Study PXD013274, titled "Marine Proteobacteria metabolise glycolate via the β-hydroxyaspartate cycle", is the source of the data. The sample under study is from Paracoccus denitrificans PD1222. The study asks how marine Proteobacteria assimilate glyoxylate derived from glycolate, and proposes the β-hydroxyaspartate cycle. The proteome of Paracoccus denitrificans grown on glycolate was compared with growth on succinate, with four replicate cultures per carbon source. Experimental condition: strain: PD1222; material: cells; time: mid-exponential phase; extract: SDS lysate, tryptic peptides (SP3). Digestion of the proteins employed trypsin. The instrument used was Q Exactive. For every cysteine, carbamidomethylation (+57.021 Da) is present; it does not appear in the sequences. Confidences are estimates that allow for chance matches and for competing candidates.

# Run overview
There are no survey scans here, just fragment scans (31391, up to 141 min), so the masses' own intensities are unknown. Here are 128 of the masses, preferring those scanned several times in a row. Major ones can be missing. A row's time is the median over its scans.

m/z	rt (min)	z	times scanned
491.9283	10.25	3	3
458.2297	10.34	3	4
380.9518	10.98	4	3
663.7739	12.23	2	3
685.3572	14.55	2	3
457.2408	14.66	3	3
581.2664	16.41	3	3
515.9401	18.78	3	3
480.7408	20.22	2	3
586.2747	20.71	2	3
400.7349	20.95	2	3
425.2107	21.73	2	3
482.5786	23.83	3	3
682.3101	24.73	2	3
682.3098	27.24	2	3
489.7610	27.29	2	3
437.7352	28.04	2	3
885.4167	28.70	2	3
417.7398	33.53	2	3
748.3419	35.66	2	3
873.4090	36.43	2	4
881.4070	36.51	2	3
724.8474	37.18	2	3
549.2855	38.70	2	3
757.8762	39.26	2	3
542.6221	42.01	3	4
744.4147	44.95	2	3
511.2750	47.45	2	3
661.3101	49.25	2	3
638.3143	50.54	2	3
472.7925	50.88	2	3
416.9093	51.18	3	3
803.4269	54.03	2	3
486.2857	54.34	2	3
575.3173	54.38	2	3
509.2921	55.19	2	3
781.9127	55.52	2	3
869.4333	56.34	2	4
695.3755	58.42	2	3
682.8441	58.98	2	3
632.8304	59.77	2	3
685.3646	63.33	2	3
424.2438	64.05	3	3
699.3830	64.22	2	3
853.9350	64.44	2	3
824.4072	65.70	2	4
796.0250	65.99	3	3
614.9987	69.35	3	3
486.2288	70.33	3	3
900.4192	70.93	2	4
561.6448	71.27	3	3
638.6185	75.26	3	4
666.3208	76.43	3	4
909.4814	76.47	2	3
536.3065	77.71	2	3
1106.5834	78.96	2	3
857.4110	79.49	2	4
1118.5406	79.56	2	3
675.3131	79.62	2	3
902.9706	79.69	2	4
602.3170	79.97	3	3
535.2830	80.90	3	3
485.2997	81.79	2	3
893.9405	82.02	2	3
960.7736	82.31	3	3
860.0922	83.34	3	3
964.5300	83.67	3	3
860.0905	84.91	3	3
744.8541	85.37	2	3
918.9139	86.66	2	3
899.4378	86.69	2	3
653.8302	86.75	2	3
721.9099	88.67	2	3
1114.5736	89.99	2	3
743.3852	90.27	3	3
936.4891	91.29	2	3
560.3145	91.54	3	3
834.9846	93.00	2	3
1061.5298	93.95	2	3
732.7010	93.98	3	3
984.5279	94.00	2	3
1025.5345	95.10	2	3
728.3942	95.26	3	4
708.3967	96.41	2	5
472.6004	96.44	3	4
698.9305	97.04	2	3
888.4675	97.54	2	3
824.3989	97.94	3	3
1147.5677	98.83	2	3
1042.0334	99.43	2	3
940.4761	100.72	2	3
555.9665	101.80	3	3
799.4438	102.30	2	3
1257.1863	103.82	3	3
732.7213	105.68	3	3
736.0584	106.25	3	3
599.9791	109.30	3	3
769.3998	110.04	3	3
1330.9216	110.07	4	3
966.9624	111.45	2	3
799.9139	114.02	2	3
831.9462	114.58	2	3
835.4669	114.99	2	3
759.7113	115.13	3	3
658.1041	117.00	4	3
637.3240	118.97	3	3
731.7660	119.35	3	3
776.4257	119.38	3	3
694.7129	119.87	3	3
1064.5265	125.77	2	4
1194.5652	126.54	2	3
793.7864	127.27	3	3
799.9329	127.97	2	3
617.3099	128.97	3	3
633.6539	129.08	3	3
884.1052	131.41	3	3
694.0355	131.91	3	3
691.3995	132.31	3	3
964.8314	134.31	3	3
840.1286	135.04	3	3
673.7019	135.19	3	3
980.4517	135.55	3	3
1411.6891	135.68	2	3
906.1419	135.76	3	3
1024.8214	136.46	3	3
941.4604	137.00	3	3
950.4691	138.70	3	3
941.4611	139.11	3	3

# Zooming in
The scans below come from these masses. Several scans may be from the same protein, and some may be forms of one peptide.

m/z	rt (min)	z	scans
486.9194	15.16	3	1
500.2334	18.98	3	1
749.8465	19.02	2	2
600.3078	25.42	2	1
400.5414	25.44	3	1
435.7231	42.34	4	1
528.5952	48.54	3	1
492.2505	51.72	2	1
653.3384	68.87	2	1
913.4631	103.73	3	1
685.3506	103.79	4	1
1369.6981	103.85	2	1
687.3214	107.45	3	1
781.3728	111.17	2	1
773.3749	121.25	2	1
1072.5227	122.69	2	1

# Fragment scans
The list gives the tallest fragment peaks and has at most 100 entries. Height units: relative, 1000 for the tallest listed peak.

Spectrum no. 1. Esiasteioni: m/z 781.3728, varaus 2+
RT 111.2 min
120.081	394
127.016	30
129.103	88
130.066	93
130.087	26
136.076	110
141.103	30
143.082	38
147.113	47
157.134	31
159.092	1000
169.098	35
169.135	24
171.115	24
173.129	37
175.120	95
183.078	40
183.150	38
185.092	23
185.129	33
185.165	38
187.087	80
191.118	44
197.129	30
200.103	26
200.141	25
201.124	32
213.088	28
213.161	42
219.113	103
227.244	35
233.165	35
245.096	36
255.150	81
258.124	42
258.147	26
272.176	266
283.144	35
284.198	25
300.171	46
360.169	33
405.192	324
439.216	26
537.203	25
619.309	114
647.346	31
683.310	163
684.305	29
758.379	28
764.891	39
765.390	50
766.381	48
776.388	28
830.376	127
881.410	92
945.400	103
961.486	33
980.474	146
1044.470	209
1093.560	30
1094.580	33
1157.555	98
Shortlist:
* FAWIVDFPM(+15.99)YEK (99%)
Protein: Aspartate--tRNA(Asp/Asn) ligase (aspS, A1B431)
Peak identities: 147.113 [y(1) +K], 439.216 [y(3) +YE], 683.310 [y(5) +PM(+15.99)], 830.376 [y(6) +F], 945.400 [y(7) +D], 1044.470 [y(8) +V], 1157.555 [y(9) +I], 219.113 [b(2) +FA], 405.192 [b(3) +W], 129.103 [y(1)-H2O], 130.087 [y(1)-NH3], 258.147 [y(2)-H2O], 619.309 [y(5)-CH4SO], 766.381 [y(6)-CH4SO], 881.410 [y(7)-CH4SO], 980.474 [y(8)-CH4SO], 1093.560 [y(9)-CH4SO], 191.118 [a(2)], 185.165 [internal-IV-CO], 213.161 [internal-IV], 245.096 [internal-PM(+15.99)], 258.124 [internal-AW], 272.176 [internal-WI-CO], 300.171 [internal-WI], 537.203 [internal-PM(+15.99)YE], 120.081 [Imm-F], 136.076 [Imm-Y], 159.092 [Imm-W]

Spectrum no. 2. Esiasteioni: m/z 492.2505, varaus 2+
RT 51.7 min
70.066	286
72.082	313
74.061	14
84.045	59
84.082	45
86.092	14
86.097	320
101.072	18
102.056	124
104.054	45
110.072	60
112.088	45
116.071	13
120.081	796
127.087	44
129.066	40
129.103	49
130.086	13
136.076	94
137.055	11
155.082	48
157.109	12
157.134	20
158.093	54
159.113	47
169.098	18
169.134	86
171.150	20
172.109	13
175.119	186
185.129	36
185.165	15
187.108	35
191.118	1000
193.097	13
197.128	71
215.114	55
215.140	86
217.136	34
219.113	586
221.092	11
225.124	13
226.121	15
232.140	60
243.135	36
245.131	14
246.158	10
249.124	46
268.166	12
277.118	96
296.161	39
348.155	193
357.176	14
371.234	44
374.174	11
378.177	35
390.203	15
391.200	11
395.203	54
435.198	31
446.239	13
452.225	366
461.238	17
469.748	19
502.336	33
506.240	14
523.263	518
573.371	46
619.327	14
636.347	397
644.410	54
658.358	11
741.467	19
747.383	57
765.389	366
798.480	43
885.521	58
Shortlist:
* AFELAGYGR (99%)
Protein: Aspartate--tRNA(Asp/Asn) ligase (aspS, A1B431)
Peak identities: 175.119 [y(1) +R], 232.140 [y(2) +G], 395.203 [y(3) +Y], 452.225 [y(4) +G], 523.263 [y(5) +A], 636.347 [y(6) +L], 765.389 [y(7) +E], 219.113 [b(2) +AF], 348.155 [b(3) +E], 461.238 [b(4) +L], 157.109 [y(1)-H2O], 158.093 [y(1)-NH3], 215.114 [y(2)-NH3], 378.177 [y(3)-NH3], 435.198 [y(4)-NH3], 506.240 [y(5)-NH3], 747.383 [y(7)-H2O], 191.118 [a(2)], 101.072 [internal-AG-CO], 129.066 [internal-AG], 157.134 [internal-LA-CO], 185.129 [internal-LA], 193.097 [internal-GY-CO], 215.140 [internal-EL-CO], 221.092 [internal-GY], 225.124 [internal-EL-H2O], 243.135 [internal-EL], 249.124 [internal-FE-CO], 277.118 [internal-FE], 390.203 [internal-FEL], 84.045 [Imm-E-H2O], 86.097 [Imm-L/I], 102.056 [Imm-E], 112.088 [Imm-R-NH3], 120.081 [Imm-F], 136.076 [Imm-Y]

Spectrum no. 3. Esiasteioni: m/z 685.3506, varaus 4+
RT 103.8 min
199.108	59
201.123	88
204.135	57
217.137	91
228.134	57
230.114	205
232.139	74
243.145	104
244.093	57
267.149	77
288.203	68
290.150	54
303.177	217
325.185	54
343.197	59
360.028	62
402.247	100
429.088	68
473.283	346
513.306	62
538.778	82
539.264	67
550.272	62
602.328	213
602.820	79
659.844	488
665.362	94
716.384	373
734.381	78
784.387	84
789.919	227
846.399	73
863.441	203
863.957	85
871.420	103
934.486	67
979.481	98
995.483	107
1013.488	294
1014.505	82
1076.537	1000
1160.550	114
Shortlist:
* TQLGLGEGDAAFFLGGKPETFEAVAGR (99%)
Protein: Aspartate--tRNA(Asp/Asn) ligase (aspS, A1B431)
Peak identities: 232.139 [y(2) +GR], 303.177 [y(3) +A], 402.247 [y(4) +V], 473.283 [y(5) +A], 602.328 [y(6) +E], 979.481 [y(9) +ETF], 1076.537 [y(10) +P], 538.778 [y(10)²⁺], 602.820 [y(11)²⁺ +K], 659.844 [y(13)²⁺ +GG], 716.384 [y(14)²⁺ +L], 789.919 [y(15)²⁺ +F], 863.441 [y(16)²⁺ +F], 934.486 [y(18)²⁺ +AA], 230.114 [b(2) +TQ], 343.197 [b(3) +L], 513.306 [b(5) +GL], 871.420 [b(9)], 1013.488 [b(11) +AA], 1160.550 [b(12) +F], 995.483 [b(20)²⁺], 325.185 [b(3)-H2O], 228.134 [internal-GLG], 243.145 [internal-GGK], 244.093 [internal-GEG], 290.150 [internal-AAF]

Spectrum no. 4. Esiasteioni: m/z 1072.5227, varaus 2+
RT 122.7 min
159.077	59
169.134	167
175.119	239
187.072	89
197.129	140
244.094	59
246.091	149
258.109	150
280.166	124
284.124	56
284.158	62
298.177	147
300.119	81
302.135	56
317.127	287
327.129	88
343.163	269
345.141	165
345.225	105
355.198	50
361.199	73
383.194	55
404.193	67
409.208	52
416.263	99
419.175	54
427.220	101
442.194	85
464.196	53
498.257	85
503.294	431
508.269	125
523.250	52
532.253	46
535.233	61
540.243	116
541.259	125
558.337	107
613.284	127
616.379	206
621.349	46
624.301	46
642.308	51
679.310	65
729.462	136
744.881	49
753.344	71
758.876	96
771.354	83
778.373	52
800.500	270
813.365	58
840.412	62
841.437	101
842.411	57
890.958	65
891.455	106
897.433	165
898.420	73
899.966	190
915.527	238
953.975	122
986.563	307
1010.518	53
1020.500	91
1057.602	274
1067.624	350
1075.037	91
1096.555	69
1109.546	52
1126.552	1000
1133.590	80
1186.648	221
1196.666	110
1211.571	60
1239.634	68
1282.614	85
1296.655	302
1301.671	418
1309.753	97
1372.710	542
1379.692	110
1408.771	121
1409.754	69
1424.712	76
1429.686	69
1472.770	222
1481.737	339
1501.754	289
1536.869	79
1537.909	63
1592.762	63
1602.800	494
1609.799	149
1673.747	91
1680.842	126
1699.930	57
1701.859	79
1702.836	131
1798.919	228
Shortlist:
* MNAFAQGQGLPGMGYIFWR (90%)
Protein: Aspartate--tRNA(Asp/Asn) ligase (aspS, A1B431)
Peak identities: 175.119 [y(1) +R], 361.199 [y(2) +W], 508.269 [y(3) +F], 621.349 [y(4) +I], 841.437 [y(6) +GY], 1126.552 [y(9) +PGM], 1239.634 [y(10) +L], 1296.655 [y(11) +G], 1424.712 [y(12) +Q], 1481.737 [y(13) +G], 1609.799 [y(14) +Q], 1680.842 [y(15) +A], 246.091 [b(2) +MN], 317.127 [b(3) +A], 464.196 [b(4) +F], 535.233 [b(5) +A], 1592.762 [y(14)-NH3], 404.193 [internal-NAFA]
Probably mixed in: ADASPVTEADEAADALISAGLR (2+, m/z 1072.03): 187.072 [b(2)], 258.109 [b(3)], 345.141 [b(4)], 345.225 [y(3)], 416.263 [y(4)], 442.194 [b(5)], 503.294 [y(5)], 541.259 [b(6)], 616.379 [y(6)], 642.308 [b(7)], 729.462 [y(7)], 771.354 [b(8)], 800.500 [y(8)], 915.527 [y(9)], 986.563 [y(10)], 1057.602 [y(11)], 1186.648 [y(12)], 1301.671 [y(13)], 1372.710 [y(14)], 1501.754 [y(15)], 1602.800 [y(16)], 1701.859 [y(17)], 1798.919 [y(18)]

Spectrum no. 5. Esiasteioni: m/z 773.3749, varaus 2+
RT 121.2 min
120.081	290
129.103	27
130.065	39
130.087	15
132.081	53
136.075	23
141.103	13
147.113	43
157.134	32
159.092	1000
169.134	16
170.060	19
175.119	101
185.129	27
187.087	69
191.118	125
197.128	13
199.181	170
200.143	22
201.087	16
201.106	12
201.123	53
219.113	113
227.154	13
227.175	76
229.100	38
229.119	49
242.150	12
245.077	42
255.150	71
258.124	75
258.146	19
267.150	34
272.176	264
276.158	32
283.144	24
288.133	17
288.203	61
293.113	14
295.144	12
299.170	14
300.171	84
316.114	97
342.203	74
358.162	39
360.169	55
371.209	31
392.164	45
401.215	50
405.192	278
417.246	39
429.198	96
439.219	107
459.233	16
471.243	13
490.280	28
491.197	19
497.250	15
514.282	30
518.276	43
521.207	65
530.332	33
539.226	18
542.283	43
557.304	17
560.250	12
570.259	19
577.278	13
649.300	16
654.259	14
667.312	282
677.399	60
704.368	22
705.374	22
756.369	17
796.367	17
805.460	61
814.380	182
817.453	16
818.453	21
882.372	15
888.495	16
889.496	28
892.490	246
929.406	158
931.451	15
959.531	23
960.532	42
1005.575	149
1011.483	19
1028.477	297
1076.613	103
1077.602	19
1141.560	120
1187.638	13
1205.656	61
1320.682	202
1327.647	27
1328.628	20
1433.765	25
Relative to scan 1, the neutral mass is about 16.00 Da lighter. Shared peaks include that scan's b(2), b(3), y(1) and y(3). Moved by the same mass: that scan's y(5) to 667.312, y(6) to 814.380, y(7) to 929.406, y(8) to 1028.477, y(9) to 1141.560.
Shortlist:
* FAWIVDFPMYEK (99%)
Protein: Aspartate--tRNA(Asp/Asn) ligase (aspS, A1B431)
Peak identities: 147.113 [y(1) +K], 276.158 [y(2) +E], 439.219 [y(3) +Y], 570.259 [y(4) +M], 667.312 [y(5) +P], 814.380 [y(6) +F], 929.406 [y(7) +D], 1028.477 [y(8) +V], 1141.560 [y(9) +I], 1327.647 [y(10) +W], 219.113 [b(2) +FA], 405.192 [b(3) +W], 518.276 [b(4) +I], 129.103 [y(1)-H2O], 130.087 [y(1)-NH3], 258.146 [y(2)-H2O], 649.300 [y(5)-H2O], 796.367 [y(6)-H2O], 191.118 [a(2)], 490.280 [a(4)], 201.106 [internal-PM-CO], 229.100 [internal-PM], 258.124 [internal-AW], 272.176 [internal-WI-CO], 293.113 [internal-YE], 300.171 [internal-WI], 371.209 [internal-AWI], 392.164 [internal-PMY], 491.197 [internal-DFPM], 521.207 [internal-PMYE], 120.081 [Imm-F], 136.075 [Imm-Y], 159.092 [Imm-W]
Probably mixed in: ILDEALSQFLELR (2+, m/z 773.93): 175.119 [y(1)], 227.175 [b(2)], 288.203 [y(2)], 342.203 [b(3)], 417.246 [y(3)], 471.243 [b(4)], 530.332 [y(4)], 542.283 [b(5)], 677.399 [y(5)], 805.460 [y(6)], 892.490 [y(7)], 1005.575 [y(8)], 1076.613 [y(9)], 1205.656 [y(10)], 1320.682 [y(11)], 1433.765 [y(12)]

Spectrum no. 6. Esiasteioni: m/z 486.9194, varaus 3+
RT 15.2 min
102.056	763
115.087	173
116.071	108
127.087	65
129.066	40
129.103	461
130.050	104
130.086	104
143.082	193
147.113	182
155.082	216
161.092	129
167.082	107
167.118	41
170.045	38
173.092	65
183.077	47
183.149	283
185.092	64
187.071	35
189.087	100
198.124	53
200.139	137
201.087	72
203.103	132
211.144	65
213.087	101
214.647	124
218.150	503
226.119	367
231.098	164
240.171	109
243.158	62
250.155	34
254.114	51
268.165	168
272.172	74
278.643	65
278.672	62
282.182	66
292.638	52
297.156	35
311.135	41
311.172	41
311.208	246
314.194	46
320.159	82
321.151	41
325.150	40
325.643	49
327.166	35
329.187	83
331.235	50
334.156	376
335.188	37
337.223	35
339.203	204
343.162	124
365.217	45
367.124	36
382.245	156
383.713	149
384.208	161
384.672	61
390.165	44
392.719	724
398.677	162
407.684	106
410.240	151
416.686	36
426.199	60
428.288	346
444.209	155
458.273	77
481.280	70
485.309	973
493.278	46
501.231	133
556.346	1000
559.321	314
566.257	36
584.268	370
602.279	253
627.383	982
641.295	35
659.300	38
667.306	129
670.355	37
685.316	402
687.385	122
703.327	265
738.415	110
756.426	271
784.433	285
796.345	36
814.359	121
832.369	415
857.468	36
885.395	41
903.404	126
Shortlist:
* KAEDGTTEAAGPIAK (99%)
Protein: Aspartate--tRNA(Asp/Asn) ligase (aspS, A1B431)
Peak identities: 147.113 [y(1) +K], 218.150 [y(2) +A], 331.235 [y(3) +I], 428.288 [y(4) +P], 214.647 [y(4)²⁺], 485.309 [y(5) +G], 243.158 [y(5)²⁺], 556.346 [y(6) +A], 627.383 [y(7) +A], 314.194 [y(7)²⁺], 756.426 [y(8) +E], 857.468 [y(9) +T], 200.139 [b(2) +KA], 444.209 [b(4) +ED], 501.231 [b(5) +G], 602.279 [b(6) +T], 703.327 [b(7) +T], 832.369 [b(8) +E], 416.686 [b(8)²⁺], 903.404 [b(9) +A], 129.103 [y(1)-H2O], 130.086 [y(1)-NH3], 738.415 [y(8)-H2O], 311.172 [b(3)-H2O], 426.199 [b(4)-H2O], 584.268 [b(6)-H2O], 292.638 [b(6)-H2O²⁺], 685.316 [b(7)-H2O], 343.162 [b(7)-H2O²⁺], 814.359 [b(8)-H2O], 407.684 [b(8)-H2O²⁺], 885.395 [b(9)-H2O], 115.087 [internal-AA-CO], 127.087 [internal-GP-CO], 129.066 [internal-AG], 143.082 [internal-AA], 155.082 [internal-GP], 173.092 [internal-AE-CO], 183.077 [internal-AE-H2O], 183.149 [internal-PI-CO], 185.092 [internal-TT-H2O], 201.087 [internal-AE], 203.103 [internal-TT], 211.144 [internal-PI], 213.087 [internal-TE-H2O], 226.119 [internal-AGP], 231.098 [internal-TE], 268.165 [internal-GPI], 282.182 [internal-PIA], 297.156 [internal-AAGP], 339.203 [internal-AGPI], 102.056 [Imm-E]

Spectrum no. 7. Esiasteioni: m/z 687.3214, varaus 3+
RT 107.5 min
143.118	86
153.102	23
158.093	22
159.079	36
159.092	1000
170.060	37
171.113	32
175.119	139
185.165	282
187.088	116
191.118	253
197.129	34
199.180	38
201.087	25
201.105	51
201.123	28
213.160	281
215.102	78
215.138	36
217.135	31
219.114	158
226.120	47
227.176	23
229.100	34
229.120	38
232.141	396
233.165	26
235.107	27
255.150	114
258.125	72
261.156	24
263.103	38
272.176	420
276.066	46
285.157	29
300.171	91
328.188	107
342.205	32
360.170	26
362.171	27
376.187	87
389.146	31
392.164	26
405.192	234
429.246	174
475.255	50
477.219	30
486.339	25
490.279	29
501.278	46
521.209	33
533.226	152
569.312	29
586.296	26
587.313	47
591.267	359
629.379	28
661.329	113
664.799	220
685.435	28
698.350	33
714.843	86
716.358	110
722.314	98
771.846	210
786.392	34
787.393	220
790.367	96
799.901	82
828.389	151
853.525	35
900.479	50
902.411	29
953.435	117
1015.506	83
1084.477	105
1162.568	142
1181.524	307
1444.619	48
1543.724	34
Compared with scan 5, the neutral mass is about 514.21 Da heavier. The peaks in common include that scan's b(2) and b(3). Moved by the same mass: scan 5's y(1) to 661.329 (y(6) here), y(2) to 790.367 (y(7) here), y(3) to 953.435 (y(8) here), y(4) to 1084.477 (y(9) here), y(5) to 1181.524 (y(10) here).
Shortlist:
* FAWIVDFPMYEKGEDGR (99%)
Protein: Aspartate--tRNA(Asp/Asn) ligase (aspS, A1B431)
Peak identities: 175.119 [y(1) +R], 232.141 [y(2) +G], 533.226 [y(5) +GED], 661.329 [y(6) +K], 790.367 [y(7) +E], 953.435 [y(8) +Y], 477.219 [y(8)²⁺], 1084.477 [y(9) +M], 1181.524 [y(10) +P], 591.267 [y(10)²⁺], 664.799 [y(11)²⁺ +F], 722.314 [y(12)²⁺ +D], 771.846 [y(13)²⁺ +V], 828.389 [y(14)²⁺ +I], 219.114 [b(2) +FA], 405.192 [b(3) +W], 158.093 [y(1)-NH3], 201.105 [b(2)-H2O], 191.118 [a(2)], 185.165 [internal-IV-CO], 213.160 [internal-IV], 215.102 [internal-VD], 229.100 [internal-PM], 235.107 [internal-DF-CO], 258.125 [internal-AW], 263.103 [internal-DF], 272.176 [internal-WI-CO], 300.171 [internal-WI], 328.188 [internal-IVD], 362.171 [internal-VDF], 392.164 [internal-PMY], 475.255 [internal-IVDF], 521.209 [internal-PMYE], 159.092 [Imm-W]

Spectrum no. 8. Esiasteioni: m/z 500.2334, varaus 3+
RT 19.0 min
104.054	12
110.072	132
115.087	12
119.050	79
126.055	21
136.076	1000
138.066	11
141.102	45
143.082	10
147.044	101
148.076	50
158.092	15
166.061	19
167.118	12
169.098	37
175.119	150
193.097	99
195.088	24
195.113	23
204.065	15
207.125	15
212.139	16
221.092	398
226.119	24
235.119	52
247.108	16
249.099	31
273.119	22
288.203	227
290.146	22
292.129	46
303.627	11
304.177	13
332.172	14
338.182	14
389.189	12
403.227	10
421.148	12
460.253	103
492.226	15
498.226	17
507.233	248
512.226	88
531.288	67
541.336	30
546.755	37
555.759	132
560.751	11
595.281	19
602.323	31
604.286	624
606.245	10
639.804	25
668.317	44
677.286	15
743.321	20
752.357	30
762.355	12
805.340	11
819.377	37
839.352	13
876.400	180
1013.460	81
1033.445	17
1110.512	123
Shortlist:
* YGAPPHGGCAAGIDR (99%)
Protein: Aspartate--tRNA(Asp/Asn) ligase (aspS, A1B431)
Peak identities: 175.119 [y(1) +R], 290.146 [y(2) +D], 403.227 [y(3) +I], 460.253 [y(4) +G], 531.288 [y(5) +A], 602.323 [y(6) +A], 762.355 [y(7) +C], 819.377 [y(8) +G], 876.400 [y(9) +G], 1013.460 [y(10) +H], 507.233 [y(10)²⁺], 1110.512 [y(11) +P], 555.759 [y(11)²⁺], 604.286 [y(12)²⁺ +P], 639.804 [y(13)²⁺ +A], 668.317 [y(14)²⁺ +G], 221.092 [b(2) +YG], 292.129 [b(3) +A], 158.092 [y(1)-NH3], 273.119 [y(2)-NH3], 498.226 [y(10)-H2O²⁺], 546.755 [y(11)-H2O²⁺], 595.281 [y(12)-H2O²⁺], 193.097 [a(2)], 115.087 [internal-AA-CO], 141.102 [internal-AP-CO], 143.082 [internal-AA], 167.118 [internal-PP-CO], 169.098 [internal-AP], 195.088 [internal-HG], 195.113 [internal-PP], 207.125 [internal-PH-CO], 226.119 [internal-GAP], 235.119 [internal-PH], 332.172 [internal-PPH], 606.245 [internal-PPHGGC], 110.072 [Imm-H], 136.076 [Imm-Y]

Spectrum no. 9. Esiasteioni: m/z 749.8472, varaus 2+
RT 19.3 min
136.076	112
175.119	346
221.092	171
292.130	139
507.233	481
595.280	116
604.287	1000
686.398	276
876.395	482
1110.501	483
Same neutral mass as scan 8, at another charge and at about the same time. Recurring here: scan 8's b(2), b(3), y(1), y(9), y(10)²⁺, y(11) and y(12)²⁺.
Shortlist:
* YGAPPHGGCAAGIDR (90%)
Protein: Aspartate--tRNA(Asp/Asn) ligase (aspS, A1B431)
Peak identities: 175.119 [y(1) +R], 876.395 [y(9)], 507.233 [y(10)²⁺ +H], 1110.501 [y(11) +P], 604.287 [y(12)²⁺ +P], 221.092 [b(2) +YG], 292.130 [b(3) +A], 595.280 [y(12)-H2O²⁺], 136.076 [Imm-Y]

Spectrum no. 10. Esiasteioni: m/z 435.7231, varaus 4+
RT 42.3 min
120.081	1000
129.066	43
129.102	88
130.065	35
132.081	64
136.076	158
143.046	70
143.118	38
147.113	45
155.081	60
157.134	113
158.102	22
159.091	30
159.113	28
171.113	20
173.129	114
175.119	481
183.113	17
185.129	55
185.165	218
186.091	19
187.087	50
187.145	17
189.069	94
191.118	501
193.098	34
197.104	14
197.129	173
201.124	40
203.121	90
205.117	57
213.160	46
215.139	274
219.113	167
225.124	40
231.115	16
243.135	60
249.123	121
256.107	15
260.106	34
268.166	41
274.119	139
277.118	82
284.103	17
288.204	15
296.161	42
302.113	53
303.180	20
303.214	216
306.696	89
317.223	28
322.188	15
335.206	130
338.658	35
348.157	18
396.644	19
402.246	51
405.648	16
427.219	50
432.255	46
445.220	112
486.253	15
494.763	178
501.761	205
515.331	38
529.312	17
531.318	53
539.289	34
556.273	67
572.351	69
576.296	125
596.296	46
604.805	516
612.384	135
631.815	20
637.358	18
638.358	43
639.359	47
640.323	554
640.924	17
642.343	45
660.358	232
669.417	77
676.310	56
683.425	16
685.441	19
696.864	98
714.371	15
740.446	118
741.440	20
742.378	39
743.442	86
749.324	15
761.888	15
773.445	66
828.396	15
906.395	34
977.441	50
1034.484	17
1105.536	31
Compared with scan 2, this peptide measures about 756.38 Da heavier. Recurring here: that scan's b(2), b(3) and y(1).
Shortlist:
* AFELAGYGRDEVEKR (99%)
Protein: Aspartate--tRNA(Asp/Asn) ligase (aspS, A1B431)
Peak identities: 175.119 [y(1) +R], 303.214 [y(2) +K], 432.255 [y(3) +E], 494.763 [y(8)²⁺], 576.296 [y(9)²⁺ +Y], 604.805 [y(10)²⁺ +G], 640.323 [y(11)²⁺ +A], 427.219 [y(11)³⁺], 696.864 [y(12)²⁺ +L], 219.113 [b(2) +AF], 348.157 [b(3) +E], 486.253 [y(8)-NH3²⁺], 596.296 [y(10)-NH3²⁺], 631.815 [y(11)-NH3²⁺], 191.118 [a(2)], 129.066 [internal-AG], 157.134 [internal-LA-CO], 185.129 [internal-LA], 215.139 [internal-EL-CO], 225.124 [internal-EL-H2O], 243.135 [internal-EL], 249.123 [internal-FE-CO], 277.118 [internal-FE], 120.081 [Imm-F], 136.076 [Imm-Y]
Probably mixed in: SIPGIVAGR (2+, m/z 435.26): 201.124 [b(2)], 303.180 [y(3)], 402.246 [y(4)], 515.331 [y(5)], 572.351 [y(6)]

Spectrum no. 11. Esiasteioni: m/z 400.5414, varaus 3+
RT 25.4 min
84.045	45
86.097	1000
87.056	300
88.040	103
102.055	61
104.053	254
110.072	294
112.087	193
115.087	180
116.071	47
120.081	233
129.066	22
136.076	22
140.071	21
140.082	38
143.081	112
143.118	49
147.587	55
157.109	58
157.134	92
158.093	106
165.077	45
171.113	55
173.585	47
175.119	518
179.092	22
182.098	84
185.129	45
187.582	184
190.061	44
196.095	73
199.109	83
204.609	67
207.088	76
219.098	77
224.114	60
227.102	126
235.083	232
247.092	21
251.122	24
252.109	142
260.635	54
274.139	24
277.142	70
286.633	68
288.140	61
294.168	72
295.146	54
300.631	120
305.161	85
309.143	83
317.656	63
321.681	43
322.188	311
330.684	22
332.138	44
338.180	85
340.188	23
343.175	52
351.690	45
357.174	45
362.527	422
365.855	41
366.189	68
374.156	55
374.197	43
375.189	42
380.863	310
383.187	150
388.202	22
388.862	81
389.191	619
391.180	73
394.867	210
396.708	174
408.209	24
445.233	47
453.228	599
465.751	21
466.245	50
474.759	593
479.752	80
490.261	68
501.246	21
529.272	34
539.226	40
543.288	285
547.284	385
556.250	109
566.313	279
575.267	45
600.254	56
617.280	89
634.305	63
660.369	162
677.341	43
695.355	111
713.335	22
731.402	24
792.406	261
Shortlist:
* NHRPEIMFR (99%)
Protein: Aspartate--tRNA(Asp/Asn) ligase (aspS, A1B431)
Peak identities: 175.119 [y(1) +R], 322.188 [y(2) +F], 453.228 [y(3) +M], 566.313 [y(4) +I], 695.355 [y(5) +E], 792.406 [y(6) +P], 396.708 [y(6)²⁺], 474.759 [y(7)²⁺ +R], 543.288 [y(8)²⁺ +H], 362.527 [y(8)³⁺], 252.109 [b(2) +NH], 408.209 [b(3) +R], 204.609 [b(3)²⁺], 634.305 [b(5) +PE], 317.656 [b(5)²⁺], 374.197 [b(6)²⁺ +I], 157.109 [y(1)-H2O], 158.093 [y(1)-NH3], 305.161 [y(2)-NH3], 677.341 [y(5)-H2O], 465.751 [y(7)-H2O²⁺], 466.245 [y(7)-NH3²⁺], 235.083 [b(2)-NH3], 391.180 [b(3)-NH3], 196.095 [b(3)-NH3²⁺], 617.280 [b(5)-NH3], 309.143 [b(5)-NH3²⁺], 87.056 [a(1)], 224.114 [a(2)], 394.867 [p-NH3³⁺], 199.109 [internal-PE-CO], 227.102 [internal-PE], 294.168 [internal-HR], 340.188 [internal-PEI], 84.045 [Imm-E-H2O], 86.097 [Imm-L/I], 102.055 [Imm-E], 104.053 [Imm-M], 110.072 [Imm-H], 112.087 [Imm-R-NH3], 120.081 [Imm-F]

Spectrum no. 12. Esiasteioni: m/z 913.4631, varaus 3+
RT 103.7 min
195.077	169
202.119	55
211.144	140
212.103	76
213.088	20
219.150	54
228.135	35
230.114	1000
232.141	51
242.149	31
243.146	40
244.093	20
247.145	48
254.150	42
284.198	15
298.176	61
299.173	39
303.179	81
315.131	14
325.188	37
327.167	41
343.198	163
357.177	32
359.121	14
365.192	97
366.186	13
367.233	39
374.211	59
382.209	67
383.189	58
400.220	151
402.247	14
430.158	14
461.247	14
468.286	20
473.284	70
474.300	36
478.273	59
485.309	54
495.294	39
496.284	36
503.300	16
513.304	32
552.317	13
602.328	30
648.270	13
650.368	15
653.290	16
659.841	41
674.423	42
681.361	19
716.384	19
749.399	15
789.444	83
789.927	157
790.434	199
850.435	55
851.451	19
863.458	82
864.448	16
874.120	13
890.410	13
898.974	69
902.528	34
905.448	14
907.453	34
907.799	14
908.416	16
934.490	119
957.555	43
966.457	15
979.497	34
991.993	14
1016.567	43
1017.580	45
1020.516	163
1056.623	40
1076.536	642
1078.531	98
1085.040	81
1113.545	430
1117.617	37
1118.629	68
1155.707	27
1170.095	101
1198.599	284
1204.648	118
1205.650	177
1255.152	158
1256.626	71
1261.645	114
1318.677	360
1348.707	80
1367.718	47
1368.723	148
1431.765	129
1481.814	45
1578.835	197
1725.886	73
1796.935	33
Same neutral mass as scan 3, in a different charge state and at about the same time. The peaks in common include scan 3's y(6), y(9), y(10), y(13)²⁺, y(14)²⁺, y(15)²⁺, y(16)²⁺ and y(18)²⁺.
Shortlist:
* TQLGLGEGDAAFFLGGKPETFEAVAGR (99%)
Protein: Aspartate--tRNA(Asp/Asn) ligase (aspS, A1B431)
Peak identities: 232.141 [y(2) +GR], 303.179 [y(3) +A], 402.247 [y(4) +V], 473.284 [y(5) +A], 602.328 [y(6) +E], 749.399 [y(7) +F], 850.435 [y(8) +T], 979.497 [y(9) +E], 1076.536 [y(10) +P], 1204.648 [y(11) +K], 1261.645 [y(12) +G], 1318.677 [y(13) +G], 659.841 [y(13)²⁺], 1431.765 [y(14) +L], 716.384 [y(14)²⁺], 1578.835 [y(15) +F], 789.927 [y(15)²⁺], 1725.886 [y(16) +F], 863.458 [y(16)²⁺], 1796.935 [y(17) +A], 898.974 [y(17)²⁺], 934.490 [y(18)²⁺ +A], 991.993 [y(19)²⁺ +D], 1020.516 [y(20)²⁺ +G], 1085.040 [y(21)²⁺ +E], 1113.545 [y(22)²⁺ +G], 1170.095 [y(23)²⁺ +L], 1198.599 [y(24)²⁺ +G], 1255.152 [y(25)²⁺ +L], 230.114 [b(2) +TQ], 343.198 [b(3) +L], 400.220 [b(4) +G], 513.304 [b(5) +L], 212.103 [b(2)-H2O], 213.088 [b(2)-NH3], 325.188 [b(3)-H2O], 382.209 [b(4)-H2O], 383.189 [b(4)-NH3], 495.294 [b(5)-H2O], 496.284 [b(5)-NH3], 552.317 [b(6)-H2O], 681.361 [b(7)-H2O], 202.119 [a(2)], 485.309 [a(5)], 907.453 [p-H2O³⁺], 907.799 [p-NH3³⁺], 228.135 [internal-GLG], 242.149 [internal-QL], 243.146 [internal-GGK], 244.093 [internal-GEG], 284.198 [internal-LGL], 299.173 [internal-QLG], 315.131 [internal-GDAA], 357.177 [internal-GLGE], 359.121 [internal-GEGD], 790.434 [y(15)²⁺+i]
Probably mixed in: VFPLYSTNIDSITVVR (2+, m/z 912.49): 247.145 [b(2)], 474.300 [y(4)], 674.423 [y(6)], 789.444 [y(7)], 902.528 [y(8)], 1117.617 [y(10)], 1367.718 [y(12)]

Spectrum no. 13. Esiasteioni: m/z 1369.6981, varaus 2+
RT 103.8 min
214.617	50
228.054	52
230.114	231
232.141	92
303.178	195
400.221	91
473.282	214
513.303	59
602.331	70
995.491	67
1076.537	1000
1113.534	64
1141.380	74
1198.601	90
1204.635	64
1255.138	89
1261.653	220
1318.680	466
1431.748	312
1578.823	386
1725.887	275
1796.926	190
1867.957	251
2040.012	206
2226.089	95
The same neutral mass as scan 3, in a different charge state and at about the same time. The peaks in common include scan 3's b(2), b(5), b(20)²⁺, y(2), y(3), y(5), y(6) and y(10).
Shortlist:
* TQLGLGEGDAAFFLGGKPETFEAVAGR (99%)
Protein: Aspartate--tRNA(Asp/Asn) ligase (aspS, A1B431)
Peak identities: 232.141 [y(2) +GR], 303.178 [y(3) +A], 473.282 [y(5) +AV], 602.331 [y(6) +E], 1076.537 [y(10)], 1204.635 [y(11) +K], 1261.653 [y(12) +G], 1318.680 [y(13) +G], 1431.748 [y(14) +L], 1578.823 [y(15) +F], 1725.887 [y(16) +F], 1796.926 [y(17) +A], 1867.957 [y(18) +A], 2040.012 [y(20) +GD], 2226.089 [y(22) +GE], 1113.534 [y(22)²⁺], 1198.601 [y(24)²⁺ +GL], 1255.138 [y(25)²⁺ +L], 230.114 [b(2) +TQ], 400.221 [b(4) +LG], 513.303 [b(5) +L], 995.491 [b(20)²⁺]

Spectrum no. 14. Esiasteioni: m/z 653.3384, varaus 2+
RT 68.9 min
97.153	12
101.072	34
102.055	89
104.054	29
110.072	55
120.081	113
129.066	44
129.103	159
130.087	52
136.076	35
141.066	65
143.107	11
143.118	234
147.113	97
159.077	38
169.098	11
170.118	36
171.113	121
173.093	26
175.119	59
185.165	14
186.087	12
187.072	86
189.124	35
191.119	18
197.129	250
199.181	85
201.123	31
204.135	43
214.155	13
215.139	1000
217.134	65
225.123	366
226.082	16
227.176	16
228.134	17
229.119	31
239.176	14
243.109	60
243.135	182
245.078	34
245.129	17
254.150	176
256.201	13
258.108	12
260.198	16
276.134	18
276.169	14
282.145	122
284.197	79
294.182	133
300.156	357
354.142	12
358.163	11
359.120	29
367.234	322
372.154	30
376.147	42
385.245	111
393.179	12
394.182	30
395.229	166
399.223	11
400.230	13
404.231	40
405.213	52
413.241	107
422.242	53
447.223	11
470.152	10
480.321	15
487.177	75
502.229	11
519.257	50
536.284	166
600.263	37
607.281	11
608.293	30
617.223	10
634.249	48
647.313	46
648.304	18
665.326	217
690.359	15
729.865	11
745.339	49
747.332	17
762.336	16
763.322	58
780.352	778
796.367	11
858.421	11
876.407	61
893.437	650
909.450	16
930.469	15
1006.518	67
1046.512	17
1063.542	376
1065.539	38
Shortlist:
* ELGLIDENQFK (99%)
Protein: Aspartate--tRNA(Asp/Asn) ligase (aspS, A1B431)
Peak identities: 147.113 [y(1) +K], 294.182 [y(2) +F], 422.242 [y(3) +Q], 536.284 [y(4) +N], 665.326 [y(5) +E], 780.352 [y(6) +D], 893.437 [y(7) +I], 447.223 [y(7)²⁺], 1006.518 [y(8) +L], 1063.542 [y(9) +G], 243.135 [b(2) +EL], 300.156 [b(3) +G], 413.241 [b(4) +L], 129.103 [y(1)-H2O], 130.087 [y(1)-NH3], 276.169 [y(2)-H2O], 404.231 [y(3)-H2O], 405.213 [y(3)-NH3], 519.257 [y(4)-NH3], 647.313 [y(5)-H2O], 648.304 [y(5)-NH3], 762.336 [y(6)-H2O], 763.322 [y(6)-NH3], 876.407 [y(7)-NH3], 1046.512 [y(9)-NH3], 225.123 [b(2)-H2O], 282.145 [b(3)-H2O], 395.229 [b(4)-H2O], 102.055 [a(1)], 215.139 [a(2)], 385.245 [a(4)], 143.118 [internal-LG-CO], 171.113 [internal-LG], 199.181 [internal-LI-CO], 201.123 [internal-ID-CO], 227.176 [internal-LI], 229.119 [internal-ID], 243.109 [internal-NQ], 245.078 [internal-DE], 276.134 [internal-QF], 284.197 [internal-LGL], 354.142 [internal-ENQ-H2O], 358.163 [internal-IDE], 359.120 [internal-DEN], 372.154 [internal-ENQ], 399.223 [internal-GLID], 487.177 [internal-DENQ], 101.072 [Imm-Q], 120.081 [Imm-F]

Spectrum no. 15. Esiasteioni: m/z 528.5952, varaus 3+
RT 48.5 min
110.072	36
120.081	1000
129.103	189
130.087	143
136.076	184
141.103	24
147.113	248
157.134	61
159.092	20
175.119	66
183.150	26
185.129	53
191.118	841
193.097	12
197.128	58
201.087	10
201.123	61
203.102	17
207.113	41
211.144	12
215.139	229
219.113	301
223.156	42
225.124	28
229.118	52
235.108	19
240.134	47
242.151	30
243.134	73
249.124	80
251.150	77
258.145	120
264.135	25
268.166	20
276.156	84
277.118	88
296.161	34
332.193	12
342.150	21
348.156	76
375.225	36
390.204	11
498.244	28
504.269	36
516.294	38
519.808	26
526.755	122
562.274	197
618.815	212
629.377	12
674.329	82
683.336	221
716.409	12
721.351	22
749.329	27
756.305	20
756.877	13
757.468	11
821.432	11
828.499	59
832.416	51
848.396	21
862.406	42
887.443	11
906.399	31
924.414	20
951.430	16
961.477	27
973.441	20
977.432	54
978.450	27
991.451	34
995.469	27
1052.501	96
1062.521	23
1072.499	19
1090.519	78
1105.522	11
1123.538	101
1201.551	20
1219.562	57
Relative to scan 10, the neutral mass is about 156.10 Da lighter. The peaks in common include scan 10's b(2) and b(3). Moved by the same mass, divided by the ion's charge: scan 10's y(2) to 147.113 (y(1) here), y(3) to 276.156 (y(2) here), y(9)²⁺ to 498.244 (y(8)²⁺ here), y(10)²⁺ to 526.755 (y(9)²⁺ here), y(11)²⁺ to 562.274 (y(10)²⁺ here).
Shortlist:
* AFELAGYGRDEVEK (99%)
Protein: Aspartate--tRNA(Asp/Asn) ligase (aspS, A1B431)
Peak identities: 147.113 [y(1) +K], 276.156 [y(2) +E], 375.225 [y(3) +V], 504.269 [y(4) +E], 832.416 [y(7) +GRD], 498.244 [y(8)²⁺ +Y], 1052.501 [y(9) +G], 526.755 [y(9)²⁺], 1123.538 [y(10) +A], 562.274 [y(10)²⁺], 618.815 [y(11)²⁺ +L], 683.336 [y(12)²⁺ +E], 756.877 [y(13)²⁺ +F], 219.113 [b(2) +AF], 348.156 [b(3) +E], 129.103 [y(1)-H2O], 130.087 [y(1)-NH3], 258.145 [y(2)-H2O], 978.450 [y(8)-NH3], 1105.522 [y(10)-H2O], 674.329 [y(12)-H2O²⁺], 191.118 [a(2)], 157.134 [internal-LA-CO], 185.129 [internal-LA], 201.123 [internal-EV-CO], 215.139 [internal-EL-CO], 225.124 [internal-EL-H2O], 229.118 [internal-EV], 242.151 [internal-LAG], 243.134 [internal-EL], 249.124 [internal-FE-CO], 277.118 [internal-FE], 390.204 [internal-FEL], 120.081 [Imm-F], 136.076 [Imm-Y]

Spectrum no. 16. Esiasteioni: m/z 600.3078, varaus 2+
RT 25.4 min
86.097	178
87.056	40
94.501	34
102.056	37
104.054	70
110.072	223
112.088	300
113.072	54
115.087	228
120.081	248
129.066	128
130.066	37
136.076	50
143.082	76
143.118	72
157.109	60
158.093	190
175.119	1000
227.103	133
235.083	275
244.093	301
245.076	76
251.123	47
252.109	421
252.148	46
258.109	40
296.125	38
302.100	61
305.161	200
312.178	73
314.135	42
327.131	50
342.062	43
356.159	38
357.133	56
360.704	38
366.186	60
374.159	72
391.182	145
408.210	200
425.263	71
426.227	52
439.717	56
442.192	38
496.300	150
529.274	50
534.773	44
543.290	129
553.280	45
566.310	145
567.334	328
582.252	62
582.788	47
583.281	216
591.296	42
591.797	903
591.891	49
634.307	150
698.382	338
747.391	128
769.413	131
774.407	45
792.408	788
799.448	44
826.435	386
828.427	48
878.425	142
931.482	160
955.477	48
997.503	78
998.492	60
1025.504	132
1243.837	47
Same neutral mass as scan 11, in a different charge state and at about the same time. Shared peaks include that scan's b(2), b(3), b(5), y(1), y(4), y(6) and y(8)²⁺.
Shortlist:
* NHRPEIMFR (99%)
Protein: Aspartate--tRNA(Asp/Asn) ligase (aspS, A1B431)
Peak identities: 175.119 [y(1) +R], 566.310 [y(4) +IMF], 792.408 [y(6) +PE], 543.290 [y(8)²⁺ +HR], 252.109 [b(2) +NH], 408.210 [b(3) +R], 634.307 [b(5) +PE], 747.391 [b(6) +I], 878.425 [b(7) +M], 439.717 [b(7)²⁺], 1025.504 [b(8) +F], 157.109 [y(1)-H2O], 158.093 [y(1)-NH3], 305.161 [y(2)-NH3], 774.407 [y(6)-H2O], 931.482 [y(7)-NH3], 534.773 [y(8)-NH3²⁺], 235.083 [b(2)-NH3], 391.182 [b(3)-NH3], 87.056 [a(1)], 997.503 [a(8)], 591.296 [p-H2O²⁺], 591.797 [p-NH3²⁺], 227.103 [internal-PE], 86.097 [Imm-L/I], 102.056 [Imm-E], 104.054 [Imm-M], 110.072 [Imm-H], 112.088 [Imm-R-NH3], 120.081 [Imm-F]

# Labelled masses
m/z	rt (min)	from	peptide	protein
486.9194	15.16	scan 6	KAEDGTTEAAGPIAK	aspS
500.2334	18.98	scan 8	YGAPPHGGCAAGIDR	aspS
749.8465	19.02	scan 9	YGAPPHGGCAAGIDR	aspS
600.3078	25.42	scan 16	NHRPEIMFR	aspS
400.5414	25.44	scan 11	NHRPEIMFR	aspS
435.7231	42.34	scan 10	AFELAGYGRDEVEKR	aspS
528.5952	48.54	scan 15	AFELAGYGRDEVEK	aspS
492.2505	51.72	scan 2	AFELAGYGR	aspS
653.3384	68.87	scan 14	ELGLIDENQFK	aspS
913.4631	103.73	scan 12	TQLGLGEGDAAFFLGGKPETFEAVAGR	aspS
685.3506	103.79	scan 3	TQLGLGEGDAAFFLGGKPETFEAVAGR	aspS
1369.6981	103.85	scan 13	TQLGLGEGDAAFFLGGKPETFEAVAGR	aspS
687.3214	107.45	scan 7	FAWIVDFPMYEKGEDGR	aspS
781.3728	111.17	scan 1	FAWIVDFPM(+15.99)YEK	aspS
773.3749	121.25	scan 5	FAWIVDFPMYEK	aspS
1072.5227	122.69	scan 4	MNAFAQGQGLPGMGYIFWR	aspS

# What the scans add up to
- Scans 1, 2, 3, 4, 5, 6, 7, 8, 9, 10, 11, 12, 13, 14, 15 and 16: 11 peptides of Aspartate--tRNA(Asp/Asn) ligase (aspS, A1B431). These scans cover residues 342-375, 387-413, 421-448, 494-517 and 527-541 of its 591 residues.